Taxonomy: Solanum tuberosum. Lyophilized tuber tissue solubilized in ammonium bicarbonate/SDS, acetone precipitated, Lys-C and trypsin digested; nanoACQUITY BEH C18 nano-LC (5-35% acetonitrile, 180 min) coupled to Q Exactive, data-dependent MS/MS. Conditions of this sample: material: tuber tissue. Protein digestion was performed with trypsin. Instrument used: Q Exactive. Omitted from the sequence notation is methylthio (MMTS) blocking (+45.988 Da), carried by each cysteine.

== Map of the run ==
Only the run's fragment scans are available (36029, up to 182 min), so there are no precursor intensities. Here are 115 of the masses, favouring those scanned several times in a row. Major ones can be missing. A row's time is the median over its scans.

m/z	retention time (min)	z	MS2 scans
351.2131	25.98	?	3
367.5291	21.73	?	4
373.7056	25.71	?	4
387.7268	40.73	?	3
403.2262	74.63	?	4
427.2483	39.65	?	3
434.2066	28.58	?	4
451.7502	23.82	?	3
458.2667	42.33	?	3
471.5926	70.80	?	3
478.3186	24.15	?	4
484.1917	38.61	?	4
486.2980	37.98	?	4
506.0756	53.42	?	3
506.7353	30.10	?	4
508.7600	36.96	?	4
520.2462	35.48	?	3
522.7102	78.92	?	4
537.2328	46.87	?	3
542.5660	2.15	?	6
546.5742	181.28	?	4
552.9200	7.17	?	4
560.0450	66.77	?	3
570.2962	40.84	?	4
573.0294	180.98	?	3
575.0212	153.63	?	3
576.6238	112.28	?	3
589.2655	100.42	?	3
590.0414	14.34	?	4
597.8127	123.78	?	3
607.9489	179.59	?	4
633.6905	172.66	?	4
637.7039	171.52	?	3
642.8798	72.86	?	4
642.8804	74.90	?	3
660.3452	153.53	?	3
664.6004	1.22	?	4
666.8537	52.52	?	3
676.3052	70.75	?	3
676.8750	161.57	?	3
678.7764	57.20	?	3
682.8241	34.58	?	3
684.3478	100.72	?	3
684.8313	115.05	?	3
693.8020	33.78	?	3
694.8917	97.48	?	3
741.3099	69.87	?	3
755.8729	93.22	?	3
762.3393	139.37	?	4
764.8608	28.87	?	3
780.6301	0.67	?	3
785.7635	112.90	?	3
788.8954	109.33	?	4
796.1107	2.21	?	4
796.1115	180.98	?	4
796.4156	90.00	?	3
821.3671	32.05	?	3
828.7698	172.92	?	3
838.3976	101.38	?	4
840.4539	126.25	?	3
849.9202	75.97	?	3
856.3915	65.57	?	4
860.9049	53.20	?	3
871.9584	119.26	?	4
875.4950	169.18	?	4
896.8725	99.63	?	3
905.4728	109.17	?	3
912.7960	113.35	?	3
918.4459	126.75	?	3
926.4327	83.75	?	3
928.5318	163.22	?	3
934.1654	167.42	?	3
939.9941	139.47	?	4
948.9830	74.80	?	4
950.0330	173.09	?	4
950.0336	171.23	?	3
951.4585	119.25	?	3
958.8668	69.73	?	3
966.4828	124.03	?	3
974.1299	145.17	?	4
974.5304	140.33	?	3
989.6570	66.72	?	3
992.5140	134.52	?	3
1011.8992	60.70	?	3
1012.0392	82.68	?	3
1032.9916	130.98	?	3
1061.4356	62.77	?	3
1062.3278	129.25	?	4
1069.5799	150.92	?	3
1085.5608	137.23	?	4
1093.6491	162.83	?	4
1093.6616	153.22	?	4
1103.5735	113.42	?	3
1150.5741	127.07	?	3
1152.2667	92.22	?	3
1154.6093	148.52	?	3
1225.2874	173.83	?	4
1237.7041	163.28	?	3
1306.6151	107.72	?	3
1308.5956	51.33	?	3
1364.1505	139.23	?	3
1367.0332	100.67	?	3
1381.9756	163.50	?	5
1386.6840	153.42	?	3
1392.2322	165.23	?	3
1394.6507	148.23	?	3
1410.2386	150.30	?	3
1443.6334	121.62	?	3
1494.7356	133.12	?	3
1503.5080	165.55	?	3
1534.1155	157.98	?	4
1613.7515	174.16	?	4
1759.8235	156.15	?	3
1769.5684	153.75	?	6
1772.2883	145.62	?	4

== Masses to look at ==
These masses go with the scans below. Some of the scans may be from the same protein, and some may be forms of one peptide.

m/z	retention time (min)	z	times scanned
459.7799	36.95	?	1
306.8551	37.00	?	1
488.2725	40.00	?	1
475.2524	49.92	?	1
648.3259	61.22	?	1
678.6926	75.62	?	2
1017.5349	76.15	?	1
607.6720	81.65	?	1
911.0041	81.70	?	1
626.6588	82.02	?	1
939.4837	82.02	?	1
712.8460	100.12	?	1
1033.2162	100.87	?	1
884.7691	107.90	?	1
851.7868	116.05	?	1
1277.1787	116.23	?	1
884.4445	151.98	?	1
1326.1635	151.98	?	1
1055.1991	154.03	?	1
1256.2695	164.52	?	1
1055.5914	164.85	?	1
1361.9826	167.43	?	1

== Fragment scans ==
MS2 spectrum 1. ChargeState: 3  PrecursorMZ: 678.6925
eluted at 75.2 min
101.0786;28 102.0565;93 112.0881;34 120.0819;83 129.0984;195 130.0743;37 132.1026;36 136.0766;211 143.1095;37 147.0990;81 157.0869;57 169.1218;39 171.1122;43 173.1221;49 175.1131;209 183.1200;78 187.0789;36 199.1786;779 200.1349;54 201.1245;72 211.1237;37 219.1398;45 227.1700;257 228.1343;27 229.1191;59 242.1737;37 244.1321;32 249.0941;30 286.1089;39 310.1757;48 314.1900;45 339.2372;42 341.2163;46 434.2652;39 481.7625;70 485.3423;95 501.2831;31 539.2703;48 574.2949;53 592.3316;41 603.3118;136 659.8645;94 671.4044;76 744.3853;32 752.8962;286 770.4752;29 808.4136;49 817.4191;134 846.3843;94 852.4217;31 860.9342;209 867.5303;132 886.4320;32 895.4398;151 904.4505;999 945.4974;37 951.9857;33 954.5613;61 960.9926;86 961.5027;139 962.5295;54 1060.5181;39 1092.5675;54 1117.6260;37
Peak annotations:
  592.3316 y4
  481.7625 y7(2+) +QLE
  539.2703 y8(2+) +D
  659.8645 y10(2+) +LK
  752.8962 y12(2+) +GE
  817.4191 y13(2+) +E
  860.9342 y14(2+) +S
  574.2949 y14(3+)
  904.4505 y15(2+) +S
  960.9926 y16(2+) +L
  852.4217 b15(2+)
  314.1900 y2-NH3
  945.4974 y7-NH3
  1060.5181 y8-NH3
  744.3853 y12-NH3(2+)
  808.4136 y13-H2O(2+)
  895.4398 y15-H2O(2+)
  951.9857 y16-H2O(2+)
  199.1786 a2
  201.1245 internal LS
  102.0565 Imm-E
  112.0881 Imm-R-NH3
  120.0819 Imm-F
  961.5027 y16(2+)+i
Hits:
- LLSSEGELKDQLENFRR - 99%
Protein: 4-alpha-glucanotransferase, chloroplastic/amyloplastic (DPEP, Q06801)

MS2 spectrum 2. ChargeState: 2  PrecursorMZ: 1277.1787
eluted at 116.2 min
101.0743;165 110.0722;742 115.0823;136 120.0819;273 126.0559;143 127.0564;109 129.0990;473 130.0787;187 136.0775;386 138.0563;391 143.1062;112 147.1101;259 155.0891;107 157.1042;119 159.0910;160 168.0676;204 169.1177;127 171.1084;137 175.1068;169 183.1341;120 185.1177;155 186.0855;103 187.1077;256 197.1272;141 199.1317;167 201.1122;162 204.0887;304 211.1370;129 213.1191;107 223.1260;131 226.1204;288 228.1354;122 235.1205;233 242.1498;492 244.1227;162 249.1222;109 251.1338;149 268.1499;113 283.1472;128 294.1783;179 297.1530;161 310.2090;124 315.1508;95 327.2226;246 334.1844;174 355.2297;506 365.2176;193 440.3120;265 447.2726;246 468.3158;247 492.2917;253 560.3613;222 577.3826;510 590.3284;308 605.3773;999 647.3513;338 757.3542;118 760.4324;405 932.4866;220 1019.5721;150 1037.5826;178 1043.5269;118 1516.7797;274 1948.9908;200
Peak annotations:
  147.1101 y1 +K
  294.1783 y2 +F
  365.2176 y3 +A
  590.3284 y5 +PQ
  647.3513 y6 +G
  760.4324 y7 +L
  932.4866 y9 +GD
  1516.7797 y15
  1948.9908 y19
  1043.5269 y20(2+) +H
  242.1498 b3 +AGI
  355.2297 b4 +L
  468.3158 b5 +L
  605.3773 b6 +H
  1037.5826 b10
  1019.5721 b10-H2O
  577.3826 a6
  226.1204 internal PQ
  228.1354 internal GIG
  235.1205 internal HP
  297.1530 internal PQA
  110.0722 Imm-H
  120.0819 Imm-F
  136.0775 Imm-Y
Hits:
- AGILLHPTSFPGPYGIGDLGPQAFK - 99%
Protein: 4-alpha-glucanotransferase, chloroplastic/amyloplastic (DPEP, Q06801)

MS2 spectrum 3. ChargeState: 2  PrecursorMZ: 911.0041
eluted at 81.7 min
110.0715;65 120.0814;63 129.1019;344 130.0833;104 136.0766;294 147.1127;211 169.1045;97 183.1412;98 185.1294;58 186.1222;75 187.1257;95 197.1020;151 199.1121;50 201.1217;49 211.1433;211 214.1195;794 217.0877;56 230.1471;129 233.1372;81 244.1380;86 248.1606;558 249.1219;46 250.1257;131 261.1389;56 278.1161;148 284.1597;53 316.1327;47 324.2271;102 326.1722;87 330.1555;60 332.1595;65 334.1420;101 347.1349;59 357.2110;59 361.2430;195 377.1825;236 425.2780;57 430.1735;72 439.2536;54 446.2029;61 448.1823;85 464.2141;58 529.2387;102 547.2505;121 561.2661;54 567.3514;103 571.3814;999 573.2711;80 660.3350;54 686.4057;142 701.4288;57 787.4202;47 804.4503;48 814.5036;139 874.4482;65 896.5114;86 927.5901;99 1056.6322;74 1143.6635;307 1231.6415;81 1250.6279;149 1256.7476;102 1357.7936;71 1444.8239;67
Peak annotations:
  147.1127 y1 +K
  248.1606 y2 +T
  361.2430 y3 +I
  571.3814 y5 +PL
  686.4057 y6 +D
  814.5036 y7 +K
  927.5901 y8 +I
  1056.6322 y9 +E
  1143.6635 y10 +S
  1256.7476 y11 +I
  1357.7936 y12 +T
  1444.8239 y13 +S
  804.4503 y14(2+) +Y
  214.1195 b2 +VN
  377.1825 b3 +Y
  464.2141 b4 +S
  1250.6279 b11
  787.4202 b14(2+) +PLI
  129.1019 y1-H2O
  230.1471 y2-H2O
  446.2029 b4-H2O
  547.2505 b5-H2O
  660.3350 b6-H2O
  186.1222 a2
  201.1217 internal IS
  211.1433 internal PL
  278.1161 internal NY
  324.2271 internal PLI
  326.1722 internal DPL
  357.2110 internal IKD
  425.2780 internal PLIT
  439.2536 internal DPLI
  136.0766 Imm-Y
Hits:
- VNYSTISEIKDPLITK - 99%
Protein: 4-alpha-glucanotransferase, chloroplastic/amyloplastic (DPEP, Q06801)

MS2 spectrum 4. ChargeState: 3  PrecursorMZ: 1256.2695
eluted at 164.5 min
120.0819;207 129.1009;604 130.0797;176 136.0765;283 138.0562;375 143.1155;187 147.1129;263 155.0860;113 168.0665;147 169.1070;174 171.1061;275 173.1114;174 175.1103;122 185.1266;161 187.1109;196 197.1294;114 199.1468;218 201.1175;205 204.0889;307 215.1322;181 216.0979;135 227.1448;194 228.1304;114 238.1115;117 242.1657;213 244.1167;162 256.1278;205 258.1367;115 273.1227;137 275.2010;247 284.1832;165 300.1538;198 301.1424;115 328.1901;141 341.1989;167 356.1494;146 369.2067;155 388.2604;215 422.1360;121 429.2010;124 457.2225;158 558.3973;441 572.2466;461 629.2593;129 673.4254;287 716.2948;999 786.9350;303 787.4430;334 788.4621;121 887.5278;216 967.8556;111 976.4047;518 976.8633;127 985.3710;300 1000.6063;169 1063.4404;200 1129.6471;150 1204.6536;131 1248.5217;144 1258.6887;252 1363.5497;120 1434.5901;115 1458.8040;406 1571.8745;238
Peak annotations:
  147.1129 y1 +K
  558.3973 y5
  673.4254 y6 +D
  788.4621 y7 +D
  887.5278 y8 +V
  1000.6063 y9 +L
  1129.6471 y10 +E
  1258.6887 y11 +E
  1458.8040 y13 +SL
  1571.8745 y14 +I
  457.2225 b4
  572.2466 b5 +D
  629.2593 b6 +G
  716.2948 b7 +S
  976.4047 b9 +PY
  1063.4404 b10 +S
  1248.5217 b12 +GQ
  1363.5497 b13 +D
  1434.5901 b14 +A
  985.3710 b19(2+)
  129.1009 y1-H2O
  976.8633 b19-NH3(2+)
  216.0979 internal NT
  136.0765 Imm-Y
Hits:
- RGNEDGSPYSGQDANCGNTLLISLEELVDDGLLKK - 99%
Protein: a variant or close relative of 4-alpha-glucanotransferase, chloroplastic/amyloplastic (DPEP, Q06801)

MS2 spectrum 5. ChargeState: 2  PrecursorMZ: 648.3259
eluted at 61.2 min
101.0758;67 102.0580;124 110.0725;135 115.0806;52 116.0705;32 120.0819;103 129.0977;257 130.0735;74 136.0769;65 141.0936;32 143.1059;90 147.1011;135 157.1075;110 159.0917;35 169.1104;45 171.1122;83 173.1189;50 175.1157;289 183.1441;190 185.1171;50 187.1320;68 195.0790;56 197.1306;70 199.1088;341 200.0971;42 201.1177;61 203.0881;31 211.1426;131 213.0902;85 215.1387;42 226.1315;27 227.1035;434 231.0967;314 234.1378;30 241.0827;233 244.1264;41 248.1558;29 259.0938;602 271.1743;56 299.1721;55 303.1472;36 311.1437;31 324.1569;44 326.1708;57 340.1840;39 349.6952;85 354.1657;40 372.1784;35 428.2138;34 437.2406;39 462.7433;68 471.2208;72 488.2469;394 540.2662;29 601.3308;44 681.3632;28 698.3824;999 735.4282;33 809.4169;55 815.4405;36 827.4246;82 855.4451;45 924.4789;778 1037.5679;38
Peak annotations:
  488.2469 y4
  601.3308 y5 +L
  698.3824 y6 +P
  349.6952 y6(2+)
  827.4246 y7 +E
  924.4789 y8 +P
  462.7433 y8(2+)
  1037.5679 y9 +L
  259.0938 b2 +EE
  372.1784 b3 +L
  157.1075 y1-H2O
  471.2208 y4-NH3
  681.3632 y6-NH3
  809.4169 y7-H2O
  241.0827 b2-H2O
  354.1657 b3-H2O
  231.0967 a2
  171.1122 internal PT-CO
  199.1088 internal PT
  211.1426 internal LP
  227.1035 internal PE
  324.1569 internal PEP
  340.1840 internal ELP
  437.2406 internal LPEP
Hits:
- EELPEPLPTDR - 99%
Protein: 4-alpha-glucanotransferase, chloroplastic/amyloplastic (DPEP, Q06801)

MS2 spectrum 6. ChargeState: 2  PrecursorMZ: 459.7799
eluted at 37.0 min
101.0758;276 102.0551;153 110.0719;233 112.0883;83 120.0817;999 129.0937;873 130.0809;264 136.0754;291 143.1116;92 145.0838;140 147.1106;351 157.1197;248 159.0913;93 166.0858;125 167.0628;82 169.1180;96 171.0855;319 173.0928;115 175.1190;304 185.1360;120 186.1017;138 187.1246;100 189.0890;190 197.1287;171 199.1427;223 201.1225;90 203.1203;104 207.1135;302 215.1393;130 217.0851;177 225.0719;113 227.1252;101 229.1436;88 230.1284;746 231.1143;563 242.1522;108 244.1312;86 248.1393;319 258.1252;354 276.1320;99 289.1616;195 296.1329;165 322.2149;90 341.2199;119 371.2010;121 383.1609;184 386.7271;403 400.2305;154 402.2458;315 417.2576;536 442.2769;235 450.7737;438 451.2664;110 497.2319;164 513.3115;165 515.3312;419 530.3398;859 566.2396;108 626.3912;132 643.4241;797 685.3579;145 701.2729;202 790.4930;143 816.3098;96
Peak annotations:
  147.1106 y1 +K
  417.2576 y3 +NR
  530.3398 y4 +L
  643.4241 y5 +L
  322.2149 y5(2+)
  790.4930 y6 +F
  276.1320 b2 +QF
  386.7271 b6(2+)
  400.2305 y3-NH3
  513.3115 y4-NH3
  626.3912 y5-NH3
  258.1252 b2-H2O
  371.2010 b3-H2O
  248.1393 a2
  450.7737 prec-H2O(2+)
  451.2664 prec-NH3(2+)
  341.2199 internal LLN
  112.0883 Imm-R-NH3
  120.0817 Imm-F
Hits:
- QFLLNRK - 95%
Protein: 4-alpha-glucanotransferase, chloroplastic/amyloplastic (DPEP, Q06801)

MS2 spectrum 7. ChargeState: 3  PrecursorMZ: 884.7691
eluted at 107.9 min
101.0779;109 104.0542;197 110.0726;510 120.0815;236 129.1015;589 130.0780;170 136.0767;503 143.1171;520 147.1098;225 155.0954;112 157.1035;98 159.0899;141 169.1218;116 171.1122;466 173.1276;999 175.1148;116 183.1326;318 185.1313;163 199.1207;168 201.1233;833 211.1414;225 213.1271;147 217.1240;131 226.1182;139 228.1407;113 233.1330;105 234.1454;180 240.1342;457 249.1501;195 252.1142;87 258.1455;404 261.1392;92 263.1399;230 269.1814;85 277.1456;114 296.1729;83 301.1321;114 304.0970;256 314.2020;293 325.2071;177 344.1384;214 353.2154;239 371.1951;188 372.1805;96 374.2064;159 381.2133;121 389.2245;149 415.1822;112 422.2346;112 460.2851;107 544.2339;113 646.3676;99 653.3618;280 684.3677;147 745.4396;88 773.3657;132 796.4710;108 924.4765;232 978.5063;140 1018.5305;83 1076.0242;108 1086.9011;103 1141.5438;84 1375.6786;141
Peak annotations:
  460.2851 y4
  646.3676 y5 +W
  745.4396 y6 +V
  1018.5305 y9 +SAD
  1375.6786 y12 +GYH
  924.4765 y16(2+)
  1076.0242 y19(2+) +GDM
  1141.5438 y20(2+) +M
  171.1122 b2 +GI
  258.1455 b3 +S
  129.1015 y1-H2O
  240.1342 b3-H2O
  353.2154 b4-H2O
  143.1171 a2
  304.0970 internal MGD
  374.2064 internal PIY
  104.0542 Imm-M
  110.0726 Imm-H
  136.0767 Imm-Y
  159.0899 Imm-W
Hits:
- GISIMGDMPIYVGYHSADVWANKK - 90%
Protein: 4-alpha-glucanotransferase, chloroplastic/amyloplastic (DPEP, Q06801)

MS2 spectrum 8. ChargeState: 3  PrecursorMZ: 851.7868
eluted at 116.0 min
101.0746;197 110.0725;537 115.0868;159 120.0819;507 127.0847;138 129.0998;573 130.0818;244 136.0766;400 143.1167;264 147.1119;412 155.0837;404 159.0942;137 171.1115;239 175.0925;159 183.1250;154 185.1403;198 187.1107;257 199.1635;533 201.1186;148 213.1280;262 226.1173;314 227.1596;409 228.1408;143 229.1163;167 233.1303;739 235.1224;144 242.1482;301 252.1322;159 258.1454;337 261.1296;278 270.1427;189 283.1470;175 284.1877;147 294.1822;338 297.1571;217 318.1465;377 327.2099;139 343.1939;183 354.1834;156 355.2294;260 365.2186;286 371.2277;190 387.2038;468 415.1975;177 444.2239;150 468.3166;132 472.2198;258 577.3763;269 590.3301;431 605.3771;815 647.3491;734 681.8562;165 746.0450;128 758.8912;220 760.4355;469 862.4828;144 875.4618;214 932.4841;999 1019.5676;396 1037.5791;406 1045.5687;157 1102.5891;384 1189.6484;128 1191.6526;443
The same neutral mass as scan 2, in a different charge state and at about the same time. The peaks in common include scan 2's b10, y1, y2, y3, y5, y6, y7 and y9.
Peak annotations:
  147.1119 y1 +K
  294.1822 y2 +F
  365.2186 y3 +A
  590.3301 y5 +PQ
  647.3491 y6 +G
  760.4355 y7 +L
  875.4618 y8 +D
  932.4841 y9 +G
  1045.5687 y10 +I
  1102.5891 y11 +G
  681.8562 y13(2+) +PY
  758.8912 y15(2+) +PG
  242.1482 b3 +AGI
  468.3166 b5 +LL
  605.3771 b6 +H
  1037.5791 b10
  1191.6526 b12 +PG
  1019.5676 b10-H2O
  143.1167 internal GI-CO
  171.1115 internal GI
  226.1173 internal PQ
  229.1163 internal DL
  252.1322 internal PGP
  297.1571 internal PQA
  318.1465 internal GPY
  415.1975 internal PGPY
  444.2239 internal PQAF
  472.2198 internal PGPYG
  110.0725 Imm-H
  120.0819 Imm-F
  136.0766 Imm-Y
Hits:
- AGILLHPTSFPGPYGIGDLGPQAFK - 99%
Protein: 4-alpha-glucanotransferase, chloroplastic/amyloplastic (DPEP, Q06801)

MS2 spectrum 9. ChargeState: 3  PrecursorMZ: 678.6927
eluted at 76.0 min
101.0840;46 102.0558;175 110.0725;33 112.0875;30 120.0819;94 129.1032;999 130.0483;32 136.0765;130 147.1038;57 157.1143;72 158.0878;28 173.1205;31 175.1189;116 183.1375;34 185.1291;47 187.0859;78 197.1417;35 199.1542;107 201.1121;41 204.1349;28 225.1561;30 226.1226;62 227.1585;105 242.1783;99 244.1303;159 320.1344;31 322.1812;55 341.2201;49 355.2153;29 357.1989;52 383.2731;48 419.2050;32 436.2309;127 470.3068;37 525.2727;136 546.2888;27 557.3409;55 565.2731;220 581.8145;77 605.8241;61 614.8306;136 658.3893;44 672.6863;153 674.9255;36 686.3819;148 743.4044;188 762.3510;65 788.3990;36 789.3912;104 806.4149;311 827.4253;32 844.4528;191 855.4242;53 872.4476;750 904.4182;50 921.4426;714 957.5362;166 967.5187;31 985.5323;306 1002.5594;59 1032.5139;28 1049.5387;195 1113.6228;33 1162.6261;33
Peak annotations:
  175.1189 y1 +R
  436.2309 y3 +NF
  565.2731 y4 +E
  806.4149 y6 +QL
  921.4426 y7 +D
  1049.5387 y8 +K
  525.2727 y8(2+)
  1162.6261 y9 +L
  581.8145 y9(2+)
  383.2731 b3 +RLL
  470.3068 b4 +S
  557.3409 b5 +S
  686.3819 b6 +E
  743.4044 b7 +G
  872.4476 b8 +E
  985.5323 b9 +L
  1113.6228 b10 +K
  614.8306 b11(2+) +D
  419.2050 y3-NH3
  788.3990 y6-H2O
  789.3912 y6-NH3
  904.4182 y7-NH3
  1032.5139 y8-NH3
  183.1375 b3-H2O(2+)
  855.4242 b8-NH3
  967.5187 b9-H2O
  605.8241 b11-H2O(2+)
  658.3893 a6
  844.4528 a8
  957.5362 a9
  672.6863 prec-H2O(3+)
  244.1303 internal KD
  102.0558 Imm-E
  112.0875 Imm-R-NH3
  120.0819 Imm-F
Hits:
- RLLSSEGELKDQLENFR - 99%
Protein: 4-alpha-glucanotransferase, chloroplastic/amyloplastic (DPEP, Q06801)

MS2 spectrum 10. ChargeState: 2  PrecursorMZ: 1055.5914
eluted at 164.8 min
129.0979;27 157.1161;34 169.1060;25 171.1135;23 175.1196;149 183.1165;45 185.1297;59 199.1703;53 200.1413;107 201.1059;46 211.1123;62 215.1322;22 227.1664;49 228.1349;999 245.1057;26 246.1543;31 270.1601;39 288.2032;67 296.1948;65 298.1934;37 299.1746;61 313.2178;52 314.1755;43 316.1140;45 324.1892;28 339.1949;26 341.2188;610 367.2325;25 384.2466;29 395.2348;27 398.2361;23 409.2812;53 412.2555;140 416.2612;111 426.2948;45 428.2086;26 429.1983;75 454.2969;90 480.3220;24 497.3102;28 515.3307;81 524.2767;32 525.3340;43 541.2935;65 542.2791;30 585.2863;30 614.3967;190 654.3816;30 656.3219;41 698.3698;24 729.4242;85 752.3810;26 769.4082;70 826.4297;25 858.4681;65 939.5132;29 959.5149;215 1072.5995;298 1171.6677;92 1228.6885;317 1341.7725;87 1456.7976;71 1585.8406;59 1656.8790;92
Peak annotations:
  175.1196 y1 +R
  288.2032 y2 +L
  416.2612 y3 +Q
  515.3307 y4 +V
  614.3967 y5 +V
  729.4242 y6 +D
  858.4681 y7 +E
  959.5149 y8 +T
  1072.5995 y9 +I
  1171.6677 y10 +V
  1228.6885 y11 +G
  1341.7725 y12 +L
  1456.7976 y13 +D
  1585.8406 y14 +E
  1656.8790 y15 +A
  228.1349 b2 +IN
  341.2188 b3 +I
  454.2969 b4 +I
  525.3340 b5 +A
  654.3816 b6 +E
  769.4082 b7 +D
  939.5132 b9 +LG
  324.1892 b3-NH3
  752.3810 b7-NH3
  200.1413 a2
  171.1135 internal LG
  185.1297 internal IA
  316.1140 internal AED
  412.2555 internal NIIA
  429.1983 internal IAED
Hits:
- INIIAEDLGVITEDVVQLR - 99%
Protein: 4-alpha-glucanotransferase, chloroplastic/amyloplastic (DPEP, Q06801)

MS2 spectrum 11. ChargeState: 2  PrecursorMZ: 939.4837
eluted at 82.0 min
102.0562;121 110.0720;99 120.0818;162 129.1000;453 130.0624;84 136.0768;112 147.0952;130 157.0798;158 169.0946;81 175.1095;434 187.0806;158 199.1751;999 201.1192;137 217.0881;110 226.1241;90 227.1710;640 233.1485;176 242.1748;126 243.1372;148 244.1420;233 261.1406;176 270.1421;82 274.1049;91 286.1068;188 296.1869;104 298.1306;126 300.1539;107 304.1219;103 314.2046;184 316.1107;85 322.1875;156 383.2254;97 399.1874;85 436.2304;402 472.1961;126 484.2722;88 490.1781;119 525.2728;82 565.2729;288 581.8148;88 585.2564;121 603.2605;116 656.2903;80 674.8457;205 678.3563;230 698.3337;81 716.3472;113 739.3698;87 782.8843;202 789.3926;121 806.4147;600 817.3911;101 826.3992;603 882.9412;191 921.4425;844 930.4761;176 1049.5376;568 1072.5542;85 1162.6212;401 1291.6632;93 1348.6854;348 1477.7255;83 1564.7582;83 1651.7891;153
Compared with scan 1, this peptide measures about 156.10 Da lighter. Moved by the same mass, divided by the ion's charge: that scan's y4 to 436.2304 (y3 here), y10(2+) to 581.8148 (y9(2+) here), y12(2+) to 674.8457 (y11(2+) here), y13(2+) to 739.3698 (y12(2+) here), y14(2+) to 782.8843 (y13(2+) here).
Peak annotations:
  322.1875 y2 +FR
  436.2304 y3 +N
  565.2729 y4 +E
  678.3563 y5 +L
  806.4147 y6 +Q
  921.4425 y7 +D
  1049.5376 y8 +K
  525.2728 y8(2+)
  1162.6212 y9 +L
  581.8148 y9(2+)
  1291.6632 y10 +E
  1348.6854 y11 +G
  674.8457 y11(2+)
  1477.7255 y12 +E
  739.3698 y12(2+)
  1564.7582 y13 +S
  782.8843 y13(2+)
  1651.7891 y14 +S
  826.3992 y14(2+)
  882.9412 y15(2+) +L
  314.2046 b3 +LLS
  716.3472 b7
  1072.5542 b10 +LKD
  789.3926 y6-NH3
  817.3911 y14-H2O(2+)
  383.2254 b4-H2O
  698.3337 b7-H2O
  930.4761 prec-H2O(2+)
  274.1049 internal SEG
  300.1539 internal GEL
  102.0562 Imm-E
  120.0818 Imm-F
Hits:
- LLSSEGELKDQLENFR - 99%
Protein: 4-alpha-glucanotransferase, chloroplastic/amyloplastic (DPEP, Q06801)

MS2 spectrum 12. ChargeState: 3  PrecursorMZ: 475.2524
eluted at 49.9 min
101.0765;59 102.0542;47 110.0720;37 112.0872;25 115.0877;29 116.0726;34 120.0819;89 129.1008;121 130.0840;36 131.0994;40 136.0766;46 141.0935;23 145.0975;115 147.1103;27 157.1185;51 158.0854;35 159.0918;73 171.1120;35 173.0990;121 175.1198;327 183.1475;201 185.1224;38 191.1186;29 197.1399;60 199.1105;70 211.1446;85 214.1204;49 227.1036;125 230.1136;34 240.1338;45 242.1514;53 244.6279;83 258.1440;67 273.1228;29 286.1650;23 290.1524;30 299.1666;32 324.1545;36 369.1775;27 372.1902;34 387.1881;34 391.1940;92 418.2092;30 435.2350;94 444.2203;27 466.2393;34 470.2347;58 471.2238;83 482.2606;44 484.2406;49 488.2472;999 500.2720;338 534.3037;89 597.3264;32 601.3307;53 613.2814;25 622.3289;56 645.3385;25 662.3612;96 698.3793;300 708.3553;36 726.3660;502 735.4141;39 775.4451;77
Compared with scan 5, the neutral mass is about 128.10 Da heavier. Recurring here: scan 5's y4, y5 and y6. Shifted by that mass: that scan's b2 to 387.1881 (b3 here), b3 to 500.2720 (b4 here).
Peak annotations:
  175.1198 y1 +R
  391.1940 y3 +TD
  488.2472 y4 +P
  244.6279 y4(2+)
  601.3307 y5 +L
  698.3793 y6 +P
  258.1440 b2 +KE
  387.1881 b3 +E
  500.2720 b4 +L
  597.3264 b5 +P
  299.1666 b5(2+)
  726.3660 b6 +E
  273.1228 y2-NH3
  470.2347 y4-H2O
  471.2238 y4-NH3
  240.1338 b2-H2O
  369.1775 b3-H2O
  482.2606 b4-H2O
  708.3553 b6-H2O
  183.1475 internal LP-CO
  211.1446 internal LP
  227.1036 internal PE
  324.1545 internal PEP
  102.0542 Imm-E
  112.0872 Imm-R-NH3
Hits:
- KEELPEPLPTDR - 99%
Protein: a variant or close relative of 4-alpha-glucanotransferase, chloroplastic/amyloplastic (DPEP, Q06801)

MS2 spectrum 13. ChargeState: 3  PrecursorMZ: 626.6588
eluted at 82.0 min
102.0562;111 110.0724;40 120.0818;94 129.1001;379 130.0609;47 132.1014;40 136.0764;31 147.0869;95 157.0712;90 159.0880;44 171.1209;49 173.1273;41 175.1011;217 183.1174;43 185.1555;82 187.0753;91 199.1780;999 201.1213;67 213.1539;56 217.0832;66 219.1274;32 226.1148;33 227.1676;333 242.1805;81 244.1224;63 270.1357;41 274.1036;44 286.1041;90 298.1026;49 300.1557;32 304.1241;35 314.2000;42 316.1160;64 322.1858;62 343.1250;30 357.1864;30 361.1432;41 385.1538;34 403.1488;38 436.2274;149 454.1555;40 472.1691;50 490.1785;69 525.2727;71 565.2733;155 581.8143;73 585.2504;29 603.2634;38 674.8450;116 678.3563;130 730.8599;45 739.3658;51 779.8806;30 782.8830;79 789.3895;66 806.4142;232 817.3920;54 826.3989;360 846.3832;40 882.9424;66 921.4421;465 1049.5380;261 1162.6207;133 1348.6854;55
The same neutral mass as scan 11, at another charge and at about the same time. Recurring here: scan 11's y9, y9(2+), y11, y11(2+), y12(2+), y13(2+), y14(2+) and y15(2+).
Peak annotations:
  322.1858 y2 +FR
  436.2274 y3 +N
  565.2733 y4 +E
  678.3563 y5 +L
  806.4142 y6 +Q
  921.4421 y7 +D
  1049.5380 y8 +K
  525.2727 y8(2+)
  1162.6207 y9 +L
  581.8143 y9(2+)
  1348.6854 y11 +GE
  674.8450 y11(2+)
  739.3658 y12(2+) +E
  782.8830 y13(2+) +S
  826.3989 y14(2+) +S
  882.9424 y15(2+) +L
  789.3895 y6-NH3
  730.8599 y12-NH3(2+)
  817.3920 y14-H2O(2+)
  199.1780 a2
  173.1273 internal LS-CO
  201.1213 internal LS
  217.0832 internal SE
  274.1036 internal SEG
  298.1026 internal EGE-H2O
  300.1557 internal GEL
  316.1160 internal EGE
  403.1488 internal SEGE
  102.0562 Imm-E
  120.0818 Imm-F
Hits:
- LLSSEGELKDQLENFR - 99%
Protein: 4-alpha-glucanotransferase, chloroplastic/amyloplastic (DPEP, Q06801)

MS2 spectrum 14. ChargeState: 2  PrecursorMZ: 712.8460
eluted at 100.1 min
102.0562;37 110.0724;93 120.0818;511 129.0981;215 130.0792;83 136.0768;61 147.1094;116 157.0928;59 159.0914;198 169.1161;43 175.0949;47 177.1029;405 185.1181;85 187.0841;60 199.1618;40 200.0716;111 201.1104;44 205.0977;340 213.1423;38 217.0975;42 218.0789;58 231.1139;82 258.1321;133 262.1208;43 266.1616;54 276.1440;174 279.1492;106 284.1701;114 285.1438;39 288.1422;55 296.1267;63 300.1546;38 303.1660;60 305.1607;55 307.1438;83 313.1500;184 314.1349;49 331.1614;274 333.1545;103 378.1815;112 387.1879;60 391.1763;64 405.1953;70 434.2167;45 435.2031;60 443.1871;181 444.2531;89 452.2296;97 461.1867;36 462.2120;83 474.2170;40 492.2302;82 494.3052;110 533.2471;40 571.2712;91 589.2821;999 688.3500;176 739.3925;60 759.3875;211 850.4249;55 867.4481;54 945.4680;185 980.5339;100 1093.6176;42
Peak annotations:
  405.1953 y3 +EEK
  492.2302 y4 +S
  589.2821 y5 +P
  688.3500 y6 +V
  759.3875 y7 +A
  945.4680 y8 +W
  205.0977 b2 +GF
  333.1545 b4 +AG
  387.1879 y3-H2O
  474.2170 y4-H2O
  571.2712 y5-H2O
  187.0841 b2-H2O
  462.2120 b5-H2O
  177.1029 a2
  305.1607 a4
  314.1349 internal PSE
  391.1763 internal GFW
  102.0562 Imm-E
  120.0818 Imm-F
  159.0914 Imm-W
Hits:
- GFAGFWAVPSEEK - 99%
Protein: 4-alpha-glucanotransferase, chloroplastic/amyloplastic (DPEP, Q06801)

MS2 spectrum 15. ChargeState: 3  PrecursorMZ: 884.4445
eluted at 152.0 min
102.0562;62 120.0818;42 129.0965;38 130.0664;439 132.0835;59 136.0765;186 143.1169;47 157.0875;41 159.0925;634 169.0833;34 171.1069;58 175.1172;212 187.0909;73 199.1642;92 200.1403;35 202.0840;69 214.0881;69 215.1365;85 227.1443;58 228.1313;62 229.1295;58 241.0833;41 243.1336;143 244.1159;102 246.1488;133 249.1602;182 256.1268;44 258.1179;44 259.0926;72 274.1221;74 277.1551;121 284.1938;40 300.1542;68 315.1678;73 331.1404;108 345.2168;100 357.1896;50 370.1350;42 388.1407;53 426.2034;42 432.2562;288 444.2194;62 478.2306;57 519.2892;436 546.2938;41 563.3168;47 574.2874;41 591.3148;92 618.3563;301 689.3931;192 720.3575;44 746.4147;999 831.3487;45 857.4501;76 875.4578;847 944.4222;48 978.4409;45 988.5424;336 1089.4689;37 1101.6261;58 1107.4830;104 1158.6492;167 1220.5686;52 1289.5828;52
Peak annotations:
  175.1172 y1 +R
  432.2562 y4 +SVA
  519.2892 y5 +S
  618.3563 y6 +V
  689.3931 y7 +A
  746.4147 y8 +G
  875.4578 y9 +E
  988.5424 y10 +I
  1101.6261 y11 +L
  1158.6492 y12 +G
  277.1551 b2 +YL
  478.2306 b4 +SN
  591.3148 b5 +I
  720.3575 b6 +E
  978.4409 b8 +EE
  1107.4830 b9 +E
  1220.5686 b10 +I
  229.1295 y2-NH3
  857.4501 y9-H2O
  574.2874 b5-NH3
  1089.4689 b9-H2O
  1289.5828 b11-H2O
  249.1602 a2
  563.3168 a5
  202.0840 internal SN
  241.0833 internal EE-H2O
  243.1336 internal IE
  259.0926 internal EE
  300.1542 internal IEG
  315.1678 internal LSN
  331.1404 internal SWG
  357.1896 internal WGL
  102.0562 Imm-E
  136.0765 Imm-Y
  159.0925 Imm-W
Hits:
- YLSNIEEEEISWGLIEGAVSSVAR - 99%
Protein: a variant or close relative of 4-alpha-glucanotransferase, chloroplastic/amyloplastic (DPEP, Q06801)

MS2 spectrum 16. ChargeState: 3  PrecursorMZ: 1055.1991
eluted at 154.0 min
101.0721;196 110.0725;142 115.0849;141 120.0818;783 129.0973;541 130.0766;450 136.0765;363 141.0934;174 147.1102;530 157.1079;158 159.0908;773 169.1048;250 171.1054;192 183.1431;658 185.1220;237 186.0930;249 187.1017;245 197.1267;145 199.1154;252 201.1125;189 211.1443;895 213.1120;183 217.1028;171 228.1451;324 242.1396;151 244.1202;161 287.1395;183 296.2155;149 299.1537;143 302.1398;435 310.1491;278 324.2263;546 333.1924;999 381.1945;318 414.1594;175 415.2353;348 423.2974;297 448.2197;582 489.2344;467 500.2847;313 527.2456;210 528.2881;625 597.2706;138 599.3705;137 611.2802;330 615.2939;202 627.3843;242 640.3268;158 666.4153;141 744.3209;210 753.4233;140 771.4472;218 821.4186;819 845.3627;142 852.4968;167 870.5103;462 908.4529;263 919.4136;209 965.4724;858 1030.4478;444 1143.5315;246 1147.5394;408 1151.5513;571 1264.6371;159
Peak annotations:
  147.1102 y1 +K
  333.1924 y2 +W
  448.2197 y3 +D
  611.2802 y4 +Y
  821.4186 y6 +PL
  908.4529 y7 +S
  965.4724 y8 +G
  1151.5513 y9 +W
  1264.6371 y10 +L
  1147.5394 y20(2+)
  415.2353 b4
  627.3843 b6 +IV
  771.4472 b8 +SG
  870.5103 b9 +V
  753.4233 b8-H2O
  852.4968 b9-H2O
  197.1267 internal VP
  211.1443 internal PL
  324.2263 internal PLI
  423.2974 internal PLIV
  489.2344 internal PLYD
  101.0721 Imm-Q
  120.0818 Imm-F
  136.0765 Imm-Y
  159.0908 Imm-W
Hits:
- GFPLIVSGVPPDAFSETGQLWGSPLYDWK - 90%
Protein: 4-alpha-glucanotransferase, chloroplastic/amyloplastic (DPEP, Q06801)

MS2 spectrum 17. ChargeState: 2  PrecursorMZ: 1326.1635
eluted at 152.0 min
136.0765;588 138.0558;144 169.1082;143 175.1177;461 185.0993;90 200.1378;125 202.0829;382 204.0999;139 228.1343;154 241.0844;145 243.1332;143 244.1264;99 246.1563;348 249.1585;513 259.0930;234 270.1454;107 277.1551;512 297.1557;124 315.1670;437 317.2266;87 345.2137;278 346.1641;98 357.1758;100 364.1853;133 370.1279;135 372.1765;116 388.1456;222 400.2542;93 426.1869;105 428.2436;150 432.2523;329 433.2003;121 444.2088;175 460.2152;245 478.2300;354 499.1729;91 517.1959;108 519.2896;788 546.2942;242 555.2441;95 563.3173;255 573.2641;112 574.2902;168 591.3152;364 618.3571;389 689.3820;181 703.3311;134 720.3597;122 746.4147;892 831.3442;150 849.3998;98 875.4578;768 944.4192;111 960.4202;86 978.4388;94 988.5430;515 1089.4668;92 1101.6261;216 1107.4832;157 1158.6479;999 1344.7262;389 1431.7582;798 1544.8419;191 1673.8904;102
Same neutral mass as scan 15, in a different charge state and at about the same time. Shared peaks include scan 15's y4, y5, y6, y8, y9, y10, y11 and y12.
Peak annotations:
  175.1177 y1 +R
  246.1563 y2 +A
  432.2523 y4 +SV
  519.2896 y5 +S
  618.3571 y6 +V
  746.4147 y8 +GA
  875.4578 y9 +E
  988.5430 y10 +I
  1101.6261 y11 +L
  1158.6479 y12 +G
  1344.7262 y13 +W
  1431.7582 y14 +S
  1544.8419 y15 +I
  1673.8904 y16 +E
  277.1551 b2 +YL
  364.1853 b3 +S
  478.2300 b4 +N
  591.3152 b5 +I
  720.3597 b6 +E
  849.3998 b7 +E
  978.4388 b8 +E
  1107.4832 b9 +E
  460.2152 b4-H2O
  574.2902 b5-NH3
  703.3311 b6-NH3
  1089.4668 b9-H2O
  249.1585 a2
  563.3173 a5
  200.1378 internal NI-CO
  202.0829 internal SN
  228.1343 internal NI
  243.1332 internal IE
  259.0930 internal EE
  297.1557 internal LSN-H2O
  315.1670 internal LSN
  357.1758 internal NIE
  372.1765 internal IEE
  444.2088 internal SNIE
  136.0765 Imm-Y
Hits:
- YLSNIEEEEISWGLIEGAVSSVAR - 99%
Protein: a variant or close relative of 4-alpha-glucanotransferase, chloroplastic/amyloplastic (DPEP, Q06801)

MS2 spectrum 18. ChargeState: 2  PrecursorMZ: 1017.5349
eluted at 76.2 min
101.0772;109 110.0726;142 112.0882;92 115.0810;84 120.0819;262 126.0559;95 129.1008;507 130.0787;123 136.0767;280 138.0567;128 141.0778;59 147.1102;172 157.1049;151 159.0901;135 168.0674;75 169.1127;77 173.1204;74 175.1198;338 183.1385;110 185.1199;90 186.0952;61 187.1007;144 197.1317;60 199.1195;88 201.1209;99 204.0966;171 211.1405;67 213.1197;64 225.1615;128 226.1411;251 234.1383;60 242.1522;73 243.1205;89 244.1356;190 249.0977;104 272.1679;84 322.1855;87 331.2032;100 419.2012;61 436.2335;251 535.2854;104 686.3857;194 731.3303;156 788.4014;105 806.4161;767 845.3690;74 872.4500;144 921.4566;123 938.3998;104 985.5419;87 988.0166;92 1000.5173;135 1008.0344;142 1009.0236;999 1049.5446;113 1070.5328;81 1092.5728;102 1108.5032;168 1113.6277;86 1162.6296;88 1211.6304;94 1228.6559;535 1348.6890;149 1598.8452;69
The same neutral mass as scan 9, at another charge and at about the same time. Shared peaks include that scan's b9, b10, y1, y3, y6, y7, y8 and y9.
Peak annotations:
  175.1198 y1 +R
  322.1855 y2 +F
  436.2335 y3 +N
  806.4161 y6 +QLE
  921.4566 y7 +D
  1049.5446 y8 +K
  1162.6296 y9 +L
  1348.6890 y11 +GE
  686.3857 b6
  872.4500 b8 +GE
  985.5419 b9 +L
  1113.6277 b10 +K
  1228.6559 b11 +D
  1598.8452 b14 +QLE
  419.2012 y3-NH3
  788.4014 y6-H2O
  1211.6304 b11-NH3
  1009.0236 prec-NH3(2+)
  242.1522 internal QL
  112.0882 Imm-R-NH3
  120.0819 Imm-F
Hits:
- RLLSSEGELKDQLENFR - 99%
Protein: 4-alpha-glucanotransferase, chloroplastic/amyloplastic (DPEP, Q06801)

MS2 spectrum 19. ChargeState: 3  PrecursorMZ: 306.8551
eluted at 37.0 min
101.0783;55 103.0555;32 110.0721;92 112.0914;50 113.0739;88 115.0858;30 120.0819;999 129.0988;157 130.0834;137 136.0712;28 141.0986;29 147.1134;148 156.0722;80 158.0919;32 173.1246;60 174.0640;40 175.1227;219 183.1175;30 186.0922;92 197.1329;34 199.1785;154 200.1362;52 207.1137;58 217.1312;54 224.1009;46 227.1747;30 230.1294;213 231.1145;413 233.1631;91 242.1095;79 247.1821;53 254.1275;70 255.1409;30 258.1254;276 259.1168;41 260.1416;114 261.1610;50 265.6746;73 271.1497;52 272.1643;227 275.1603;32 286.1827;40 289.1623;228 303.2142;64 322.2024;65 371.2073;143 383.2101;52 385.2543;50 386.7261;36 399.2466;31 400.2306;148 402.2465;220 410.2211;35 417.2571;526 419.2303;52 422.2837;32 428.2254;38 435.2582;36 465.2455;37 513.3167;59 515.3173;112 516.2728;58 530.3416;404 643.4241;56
Same neutral mass as scan 6, at another charge and at about the same time. The peaks in common include that scan's b6(2+), y1, y3, y4 and y5.
Peak annotations:
  147.1134 y1 +K
  303.2142 y2 +R
  417.2571 y3 +N
  530.3416 y4 +L
  265.6746 y4(2+)
  643.4241 y5 +L
  386.7261 b6(2+)
  399.2466 y3-H2O
  400.2306 y3-NH3
  513.3167 y4-NH3
  258.1254 b2-H2O
  371.2073 b3-H2O
  227.1747 internal LL
  233.1631 internal FL-CO
  261.1610 internal FL
  271.1497 internal NR
  120.0819 Imm-F
Hits:
- QFLLNRK - 99%
Protein: 4-alpha-glucanotransferase, chloroplastic/amyloplastic (DPEP, Q06801)

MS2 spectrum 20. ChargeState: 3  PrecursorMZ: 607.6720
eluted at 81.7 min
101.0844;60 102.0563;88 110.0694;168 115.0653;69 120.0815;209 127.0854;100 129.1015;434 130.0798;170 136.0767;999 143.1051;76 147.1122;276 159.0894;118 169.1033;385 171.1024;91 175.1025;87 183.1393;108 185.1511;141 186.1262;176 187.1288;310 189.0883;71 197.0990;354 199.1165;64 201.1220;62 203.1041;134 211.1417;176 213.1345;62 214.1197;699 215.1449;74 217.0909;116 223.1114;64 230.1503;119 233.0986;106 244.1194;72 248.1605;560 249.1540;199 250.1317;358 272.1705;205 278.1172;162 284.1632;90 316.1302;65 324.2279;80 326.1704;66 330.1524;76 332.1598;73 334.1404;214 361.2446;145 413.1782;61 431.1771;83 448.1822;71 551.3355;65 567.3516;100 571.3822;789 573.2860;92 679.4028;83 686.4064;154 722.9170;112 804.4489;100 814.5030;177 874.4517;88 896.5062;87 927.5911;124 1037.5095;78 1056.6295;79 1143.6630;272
Same neutral mass as scan 3, at another charge and at about the same time. Recurring here: that scan's y3, y5, y6, y7, y8, y9, y10 and y14(2+).
Peak annotations:
  147.1122 y1 +K
  248.1605 y2 +T
  361.2446 y3 +I
  571.3822 y5 +PL
  686.4064 y6 +D
  814.5030 y7 +K
  927.5911 y8 +I
  1056.6295 y9 +E
  1143.6630 y10 +S
  679.4028 y12(2+) +TI
  722.9170 y13(2+) +S
  804.4489 y14(2+) +Y
  214.1197 b2 +VN
  129.1015 y1-H2O
  230.1503 y2-H2O
  186.1262 a2
  189.0883 internal ST
  201.1220 internal IS
  324.2279 internal PLI
  326.1704 internal DPL
  102.0563 Imm-E
  136.0767 Imm-Y
Hits:
- VNYSTISEIKDPLITK - 99%
Protein: 4-alpha-glucanotransferase, chloroplastic/amyloplastic (DPEP, Q06801)

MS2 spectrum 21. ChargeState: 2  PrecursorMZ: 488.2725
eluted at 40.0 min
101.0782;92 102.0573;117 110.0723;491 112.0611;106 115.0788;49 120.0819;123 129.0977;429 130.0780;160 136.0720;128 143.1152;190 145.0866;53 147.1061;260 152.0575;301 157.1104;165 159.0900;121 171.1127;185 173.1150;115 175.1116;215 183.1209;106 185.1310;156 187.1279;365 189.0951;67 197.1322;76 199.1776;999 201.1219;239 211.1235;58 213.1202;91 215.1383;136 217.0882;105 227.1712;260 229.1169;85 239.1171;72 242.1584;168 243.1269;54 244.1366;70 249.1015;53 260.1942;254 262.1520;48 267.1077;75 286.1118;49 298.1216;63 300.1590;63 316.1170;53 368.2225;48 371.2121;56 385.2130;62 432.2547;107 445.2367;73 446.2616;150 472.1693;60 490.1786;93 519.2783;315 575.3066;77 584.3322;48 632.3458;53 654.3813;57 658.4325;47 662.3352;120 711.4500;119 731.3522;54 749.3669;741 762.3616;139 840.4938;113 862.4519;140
Relative to scan 11, the neutral mass is about 902.42 Da lighter. Shifted by that mass: that scan's y9 to 260.1942 (y2 here), y11 to 446.2616 (y4 here), y12 to 575.3066 (y5 here), y13 to 662.3352 (y6 here), y14 to 749.3669 (y7 here).
Peak annotations:
  260.1942 y2 +LK
  446.2616 y4 +GE
  575.3066 y5 +E
  662.3352 y6 +S
  749.3669 y7 +S
  862.4519 y8 +L
  227.1712 b2 +LL
  731.3522 y7-H2O
  199.1776 a2
Hits:
- LLSSEGELK - 99%
Protein: 4-alpha-glucanotransferase, chloroplastic/amyloplastic (DPEP, Q06801)

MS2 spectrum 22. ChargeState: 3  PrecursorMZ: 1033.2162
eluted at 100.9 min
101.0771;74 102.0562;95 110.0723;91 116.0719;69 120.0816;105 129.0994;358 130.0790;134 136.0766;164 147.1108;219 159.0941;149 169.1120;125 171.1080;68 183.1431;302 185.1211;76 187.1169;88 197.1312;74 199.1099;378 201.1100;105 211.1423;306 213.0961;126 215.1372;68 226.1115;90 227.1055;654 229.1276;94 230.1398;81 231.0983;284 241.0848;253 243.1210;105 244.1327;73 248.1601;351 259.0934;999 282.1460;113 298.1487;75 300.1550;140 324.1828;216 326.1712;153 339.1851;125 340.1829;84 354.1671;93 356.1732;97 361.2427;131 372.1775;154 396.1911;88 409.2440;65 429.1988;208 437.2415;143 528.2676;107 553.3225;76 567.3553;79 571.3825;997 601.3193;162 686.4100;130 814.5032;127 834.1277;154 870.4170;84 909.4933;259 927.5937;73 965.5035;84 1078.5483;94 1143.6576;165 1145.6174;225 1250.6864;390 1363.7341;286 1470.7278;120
Against scan 20, this peptide measures about 1276.63 Da heavier. Recurring here: that scan's y1, y2, y3, y5, y6, y7, y8 and y10.
Peak annotations:
  147.1108 y1 +K
  248.1601 y2 +T
  361.2427 y3 +I
  571.3825 y5 +PL
  686.4100 y6 +D
  814.5032 y7 +K
  927.5937 y8 +I
  1143.6576 y10 +SE
  1145.6174 y20(2+)
  1250.6864 y22(2+) +PL
  1363.7341 y24(2+) +PE
  909.4933 y24(3+)
  259.0934 b2 +EE
  372.1775 b3 +L
  116.0719 y2-NH3(2+)
  241.0848 b2-H2O
  354.1671 b3-H2O
  102.0562 a1
  231.0983 a2
  211.1423 internal LP
  215.1372 internal TI
  326.1712 internal DPL
  409.2440 internal PLPT
  437.2415 internal LPEP
  136.0766 Imm-Y
Hits:
- EELPEPLPTDRVNYSTISEIKDPLITK - 90%
Protein: 4-alpha-glucanotransferase, chloroplastic/amyloplastic (DPEP, Q06801)

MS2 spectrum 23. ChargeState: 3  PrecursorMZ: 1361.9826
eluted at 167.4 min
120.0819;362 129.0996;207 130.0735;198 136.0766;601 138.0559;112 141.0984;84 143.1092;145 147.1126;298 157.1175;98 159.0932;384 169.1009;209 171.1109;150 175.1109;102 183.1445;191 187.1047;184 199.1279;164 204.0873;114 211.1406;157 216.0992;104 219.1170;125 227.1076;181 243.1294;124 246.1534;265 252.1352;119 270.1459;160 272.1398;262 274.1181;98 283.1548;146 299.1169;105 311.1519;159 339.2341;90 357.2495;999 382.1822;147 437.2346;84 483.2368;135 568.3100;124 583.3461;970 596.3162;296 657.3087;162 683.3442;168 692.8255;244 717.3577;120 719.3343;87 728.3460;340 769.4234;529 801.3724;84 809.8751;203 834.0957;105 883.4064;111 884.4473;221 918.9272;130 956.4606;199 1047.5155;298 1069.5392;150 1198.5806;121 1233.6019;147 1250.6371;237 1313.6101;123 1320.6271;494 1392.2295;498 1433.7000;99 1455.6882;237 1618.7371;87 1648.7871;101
Peak annotations:
  147.1126 y1 +K
  357.2495 y3 +PL
  583.3461 y5 +PE
  769.4234 y6 +W
  884.4473 y7 +D
  1047.5155 y8 +Y
  1233.6019 y9 +W
  1320.6271 y10 +S
  1433.7000 y11 +I
  717.3577 y11(2+)
  1648.7871 y13 +NT
  272.1398 b2 +RD
  483.2368 b4 +PN
  596.3162 b5 +I
  683.3442 b6 +S
  956.4606 b8 +SW
  1069.5392 b9 +L
  1198.5806 b10 +E
  1313.6101 b11 +D
  657.3087 b11(2+)
  692.8255 b12(2+) +A
  1455.6882 b13 +A
  728.3460 b13(2+)
  1618.7371 b14 +Y
  809.8751 b14(2+)
  883.4064 b15(2+) +F
  918.9272 b16(2+) +A
  719.3343 b13-H2O(2+)
  801.3724 b14-NH3(2+)
  216.0992 internal NT
  274.1181 internal SW
  120.0819 Imm-F
  136.0766 Imm-Y
  159.0932 Imm-W
Hits:
- RDPNISSWLEDAAYFAAIDNSVNTISWYDWPEPLK - 99%
Protein: 4-alpha-glucanotransferase, chloroplastic/amyloplastic (DPEP, Q06801)

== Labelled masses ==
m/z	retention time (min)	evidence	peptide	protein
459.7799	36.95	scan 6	QFLLNRK	DPEP
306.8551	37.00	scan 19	QFLLNRK	DPEP
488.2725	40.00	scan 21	LLSSEGELK	DPEP
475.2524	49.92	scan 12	KEELPEPLPTDR	a variant or close relative of DPEP
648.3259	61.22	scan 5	EELPEPLPTDR	DPEP
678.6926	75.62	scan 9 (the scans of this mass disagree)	RLLSSEGELKDQLENFR	DPEP
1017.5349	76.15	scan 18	RLLSSEGELKDQLENFR	DPEP
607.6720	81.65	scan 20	VNYSTISEIKDPLITK	DPEP
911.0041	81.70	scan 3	VNYSTISEIKDPLITK	DPEP
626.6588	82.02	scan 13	LLSSEGELKDQLENFR	DPEP
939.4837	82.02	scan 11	LLSSEGELKDQLENFR	DPEP
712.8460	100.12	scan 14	GFAGFWAVPSEEK	DPEP
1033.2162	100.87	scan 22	EELPEPLPTDRVNYSTISEIKDPLITK	DPEP
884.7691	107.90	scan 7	GISIMGDMPIYVGYHSADVWANKK	DPEP
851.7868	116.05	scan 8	AGILLHPTSFPGPYGIGDLGPQAFK	DPEP
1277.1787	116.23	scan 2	AGILLHPTSFPGPYGIGDLGPQAFK	DPEP
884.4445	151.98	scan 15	YLSNIEEEEISWGLIEGAVSSVAR	a variant or close relative of DPEP
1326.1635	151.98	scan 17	YLSNIEEEEISWGLIEGAVSSVAR	a variant or close relative of DPEP
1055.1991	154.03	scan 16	GFPLIVSGVPPDAFSETGQLWGSPLYDWK	DPEP
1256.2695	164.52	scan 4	RGNEDGSPYSGQDANCGNTLLISLEELVDDGLLKK	a variant or close relative of DPEP
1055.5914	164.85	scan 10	INIIAEDLGVITEDVVQLR	DPEP
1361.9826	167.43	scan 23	RDPNISSWLEDAAYFAAIDNSVNTISWYDWPEPLK	DPEP

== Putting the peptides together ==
- Scans 1, 2, 3, 4, 5, 6, 7, 8, 9, 10, 11, 12, 13, 14, 15, 16, 17, 18, 19, 20, 21, 22 and 23: 17 peptides of 4-alpha-glucanotransferase, chloroplastic/amyloplastic (DPEP, Q06801) or of its close relatives.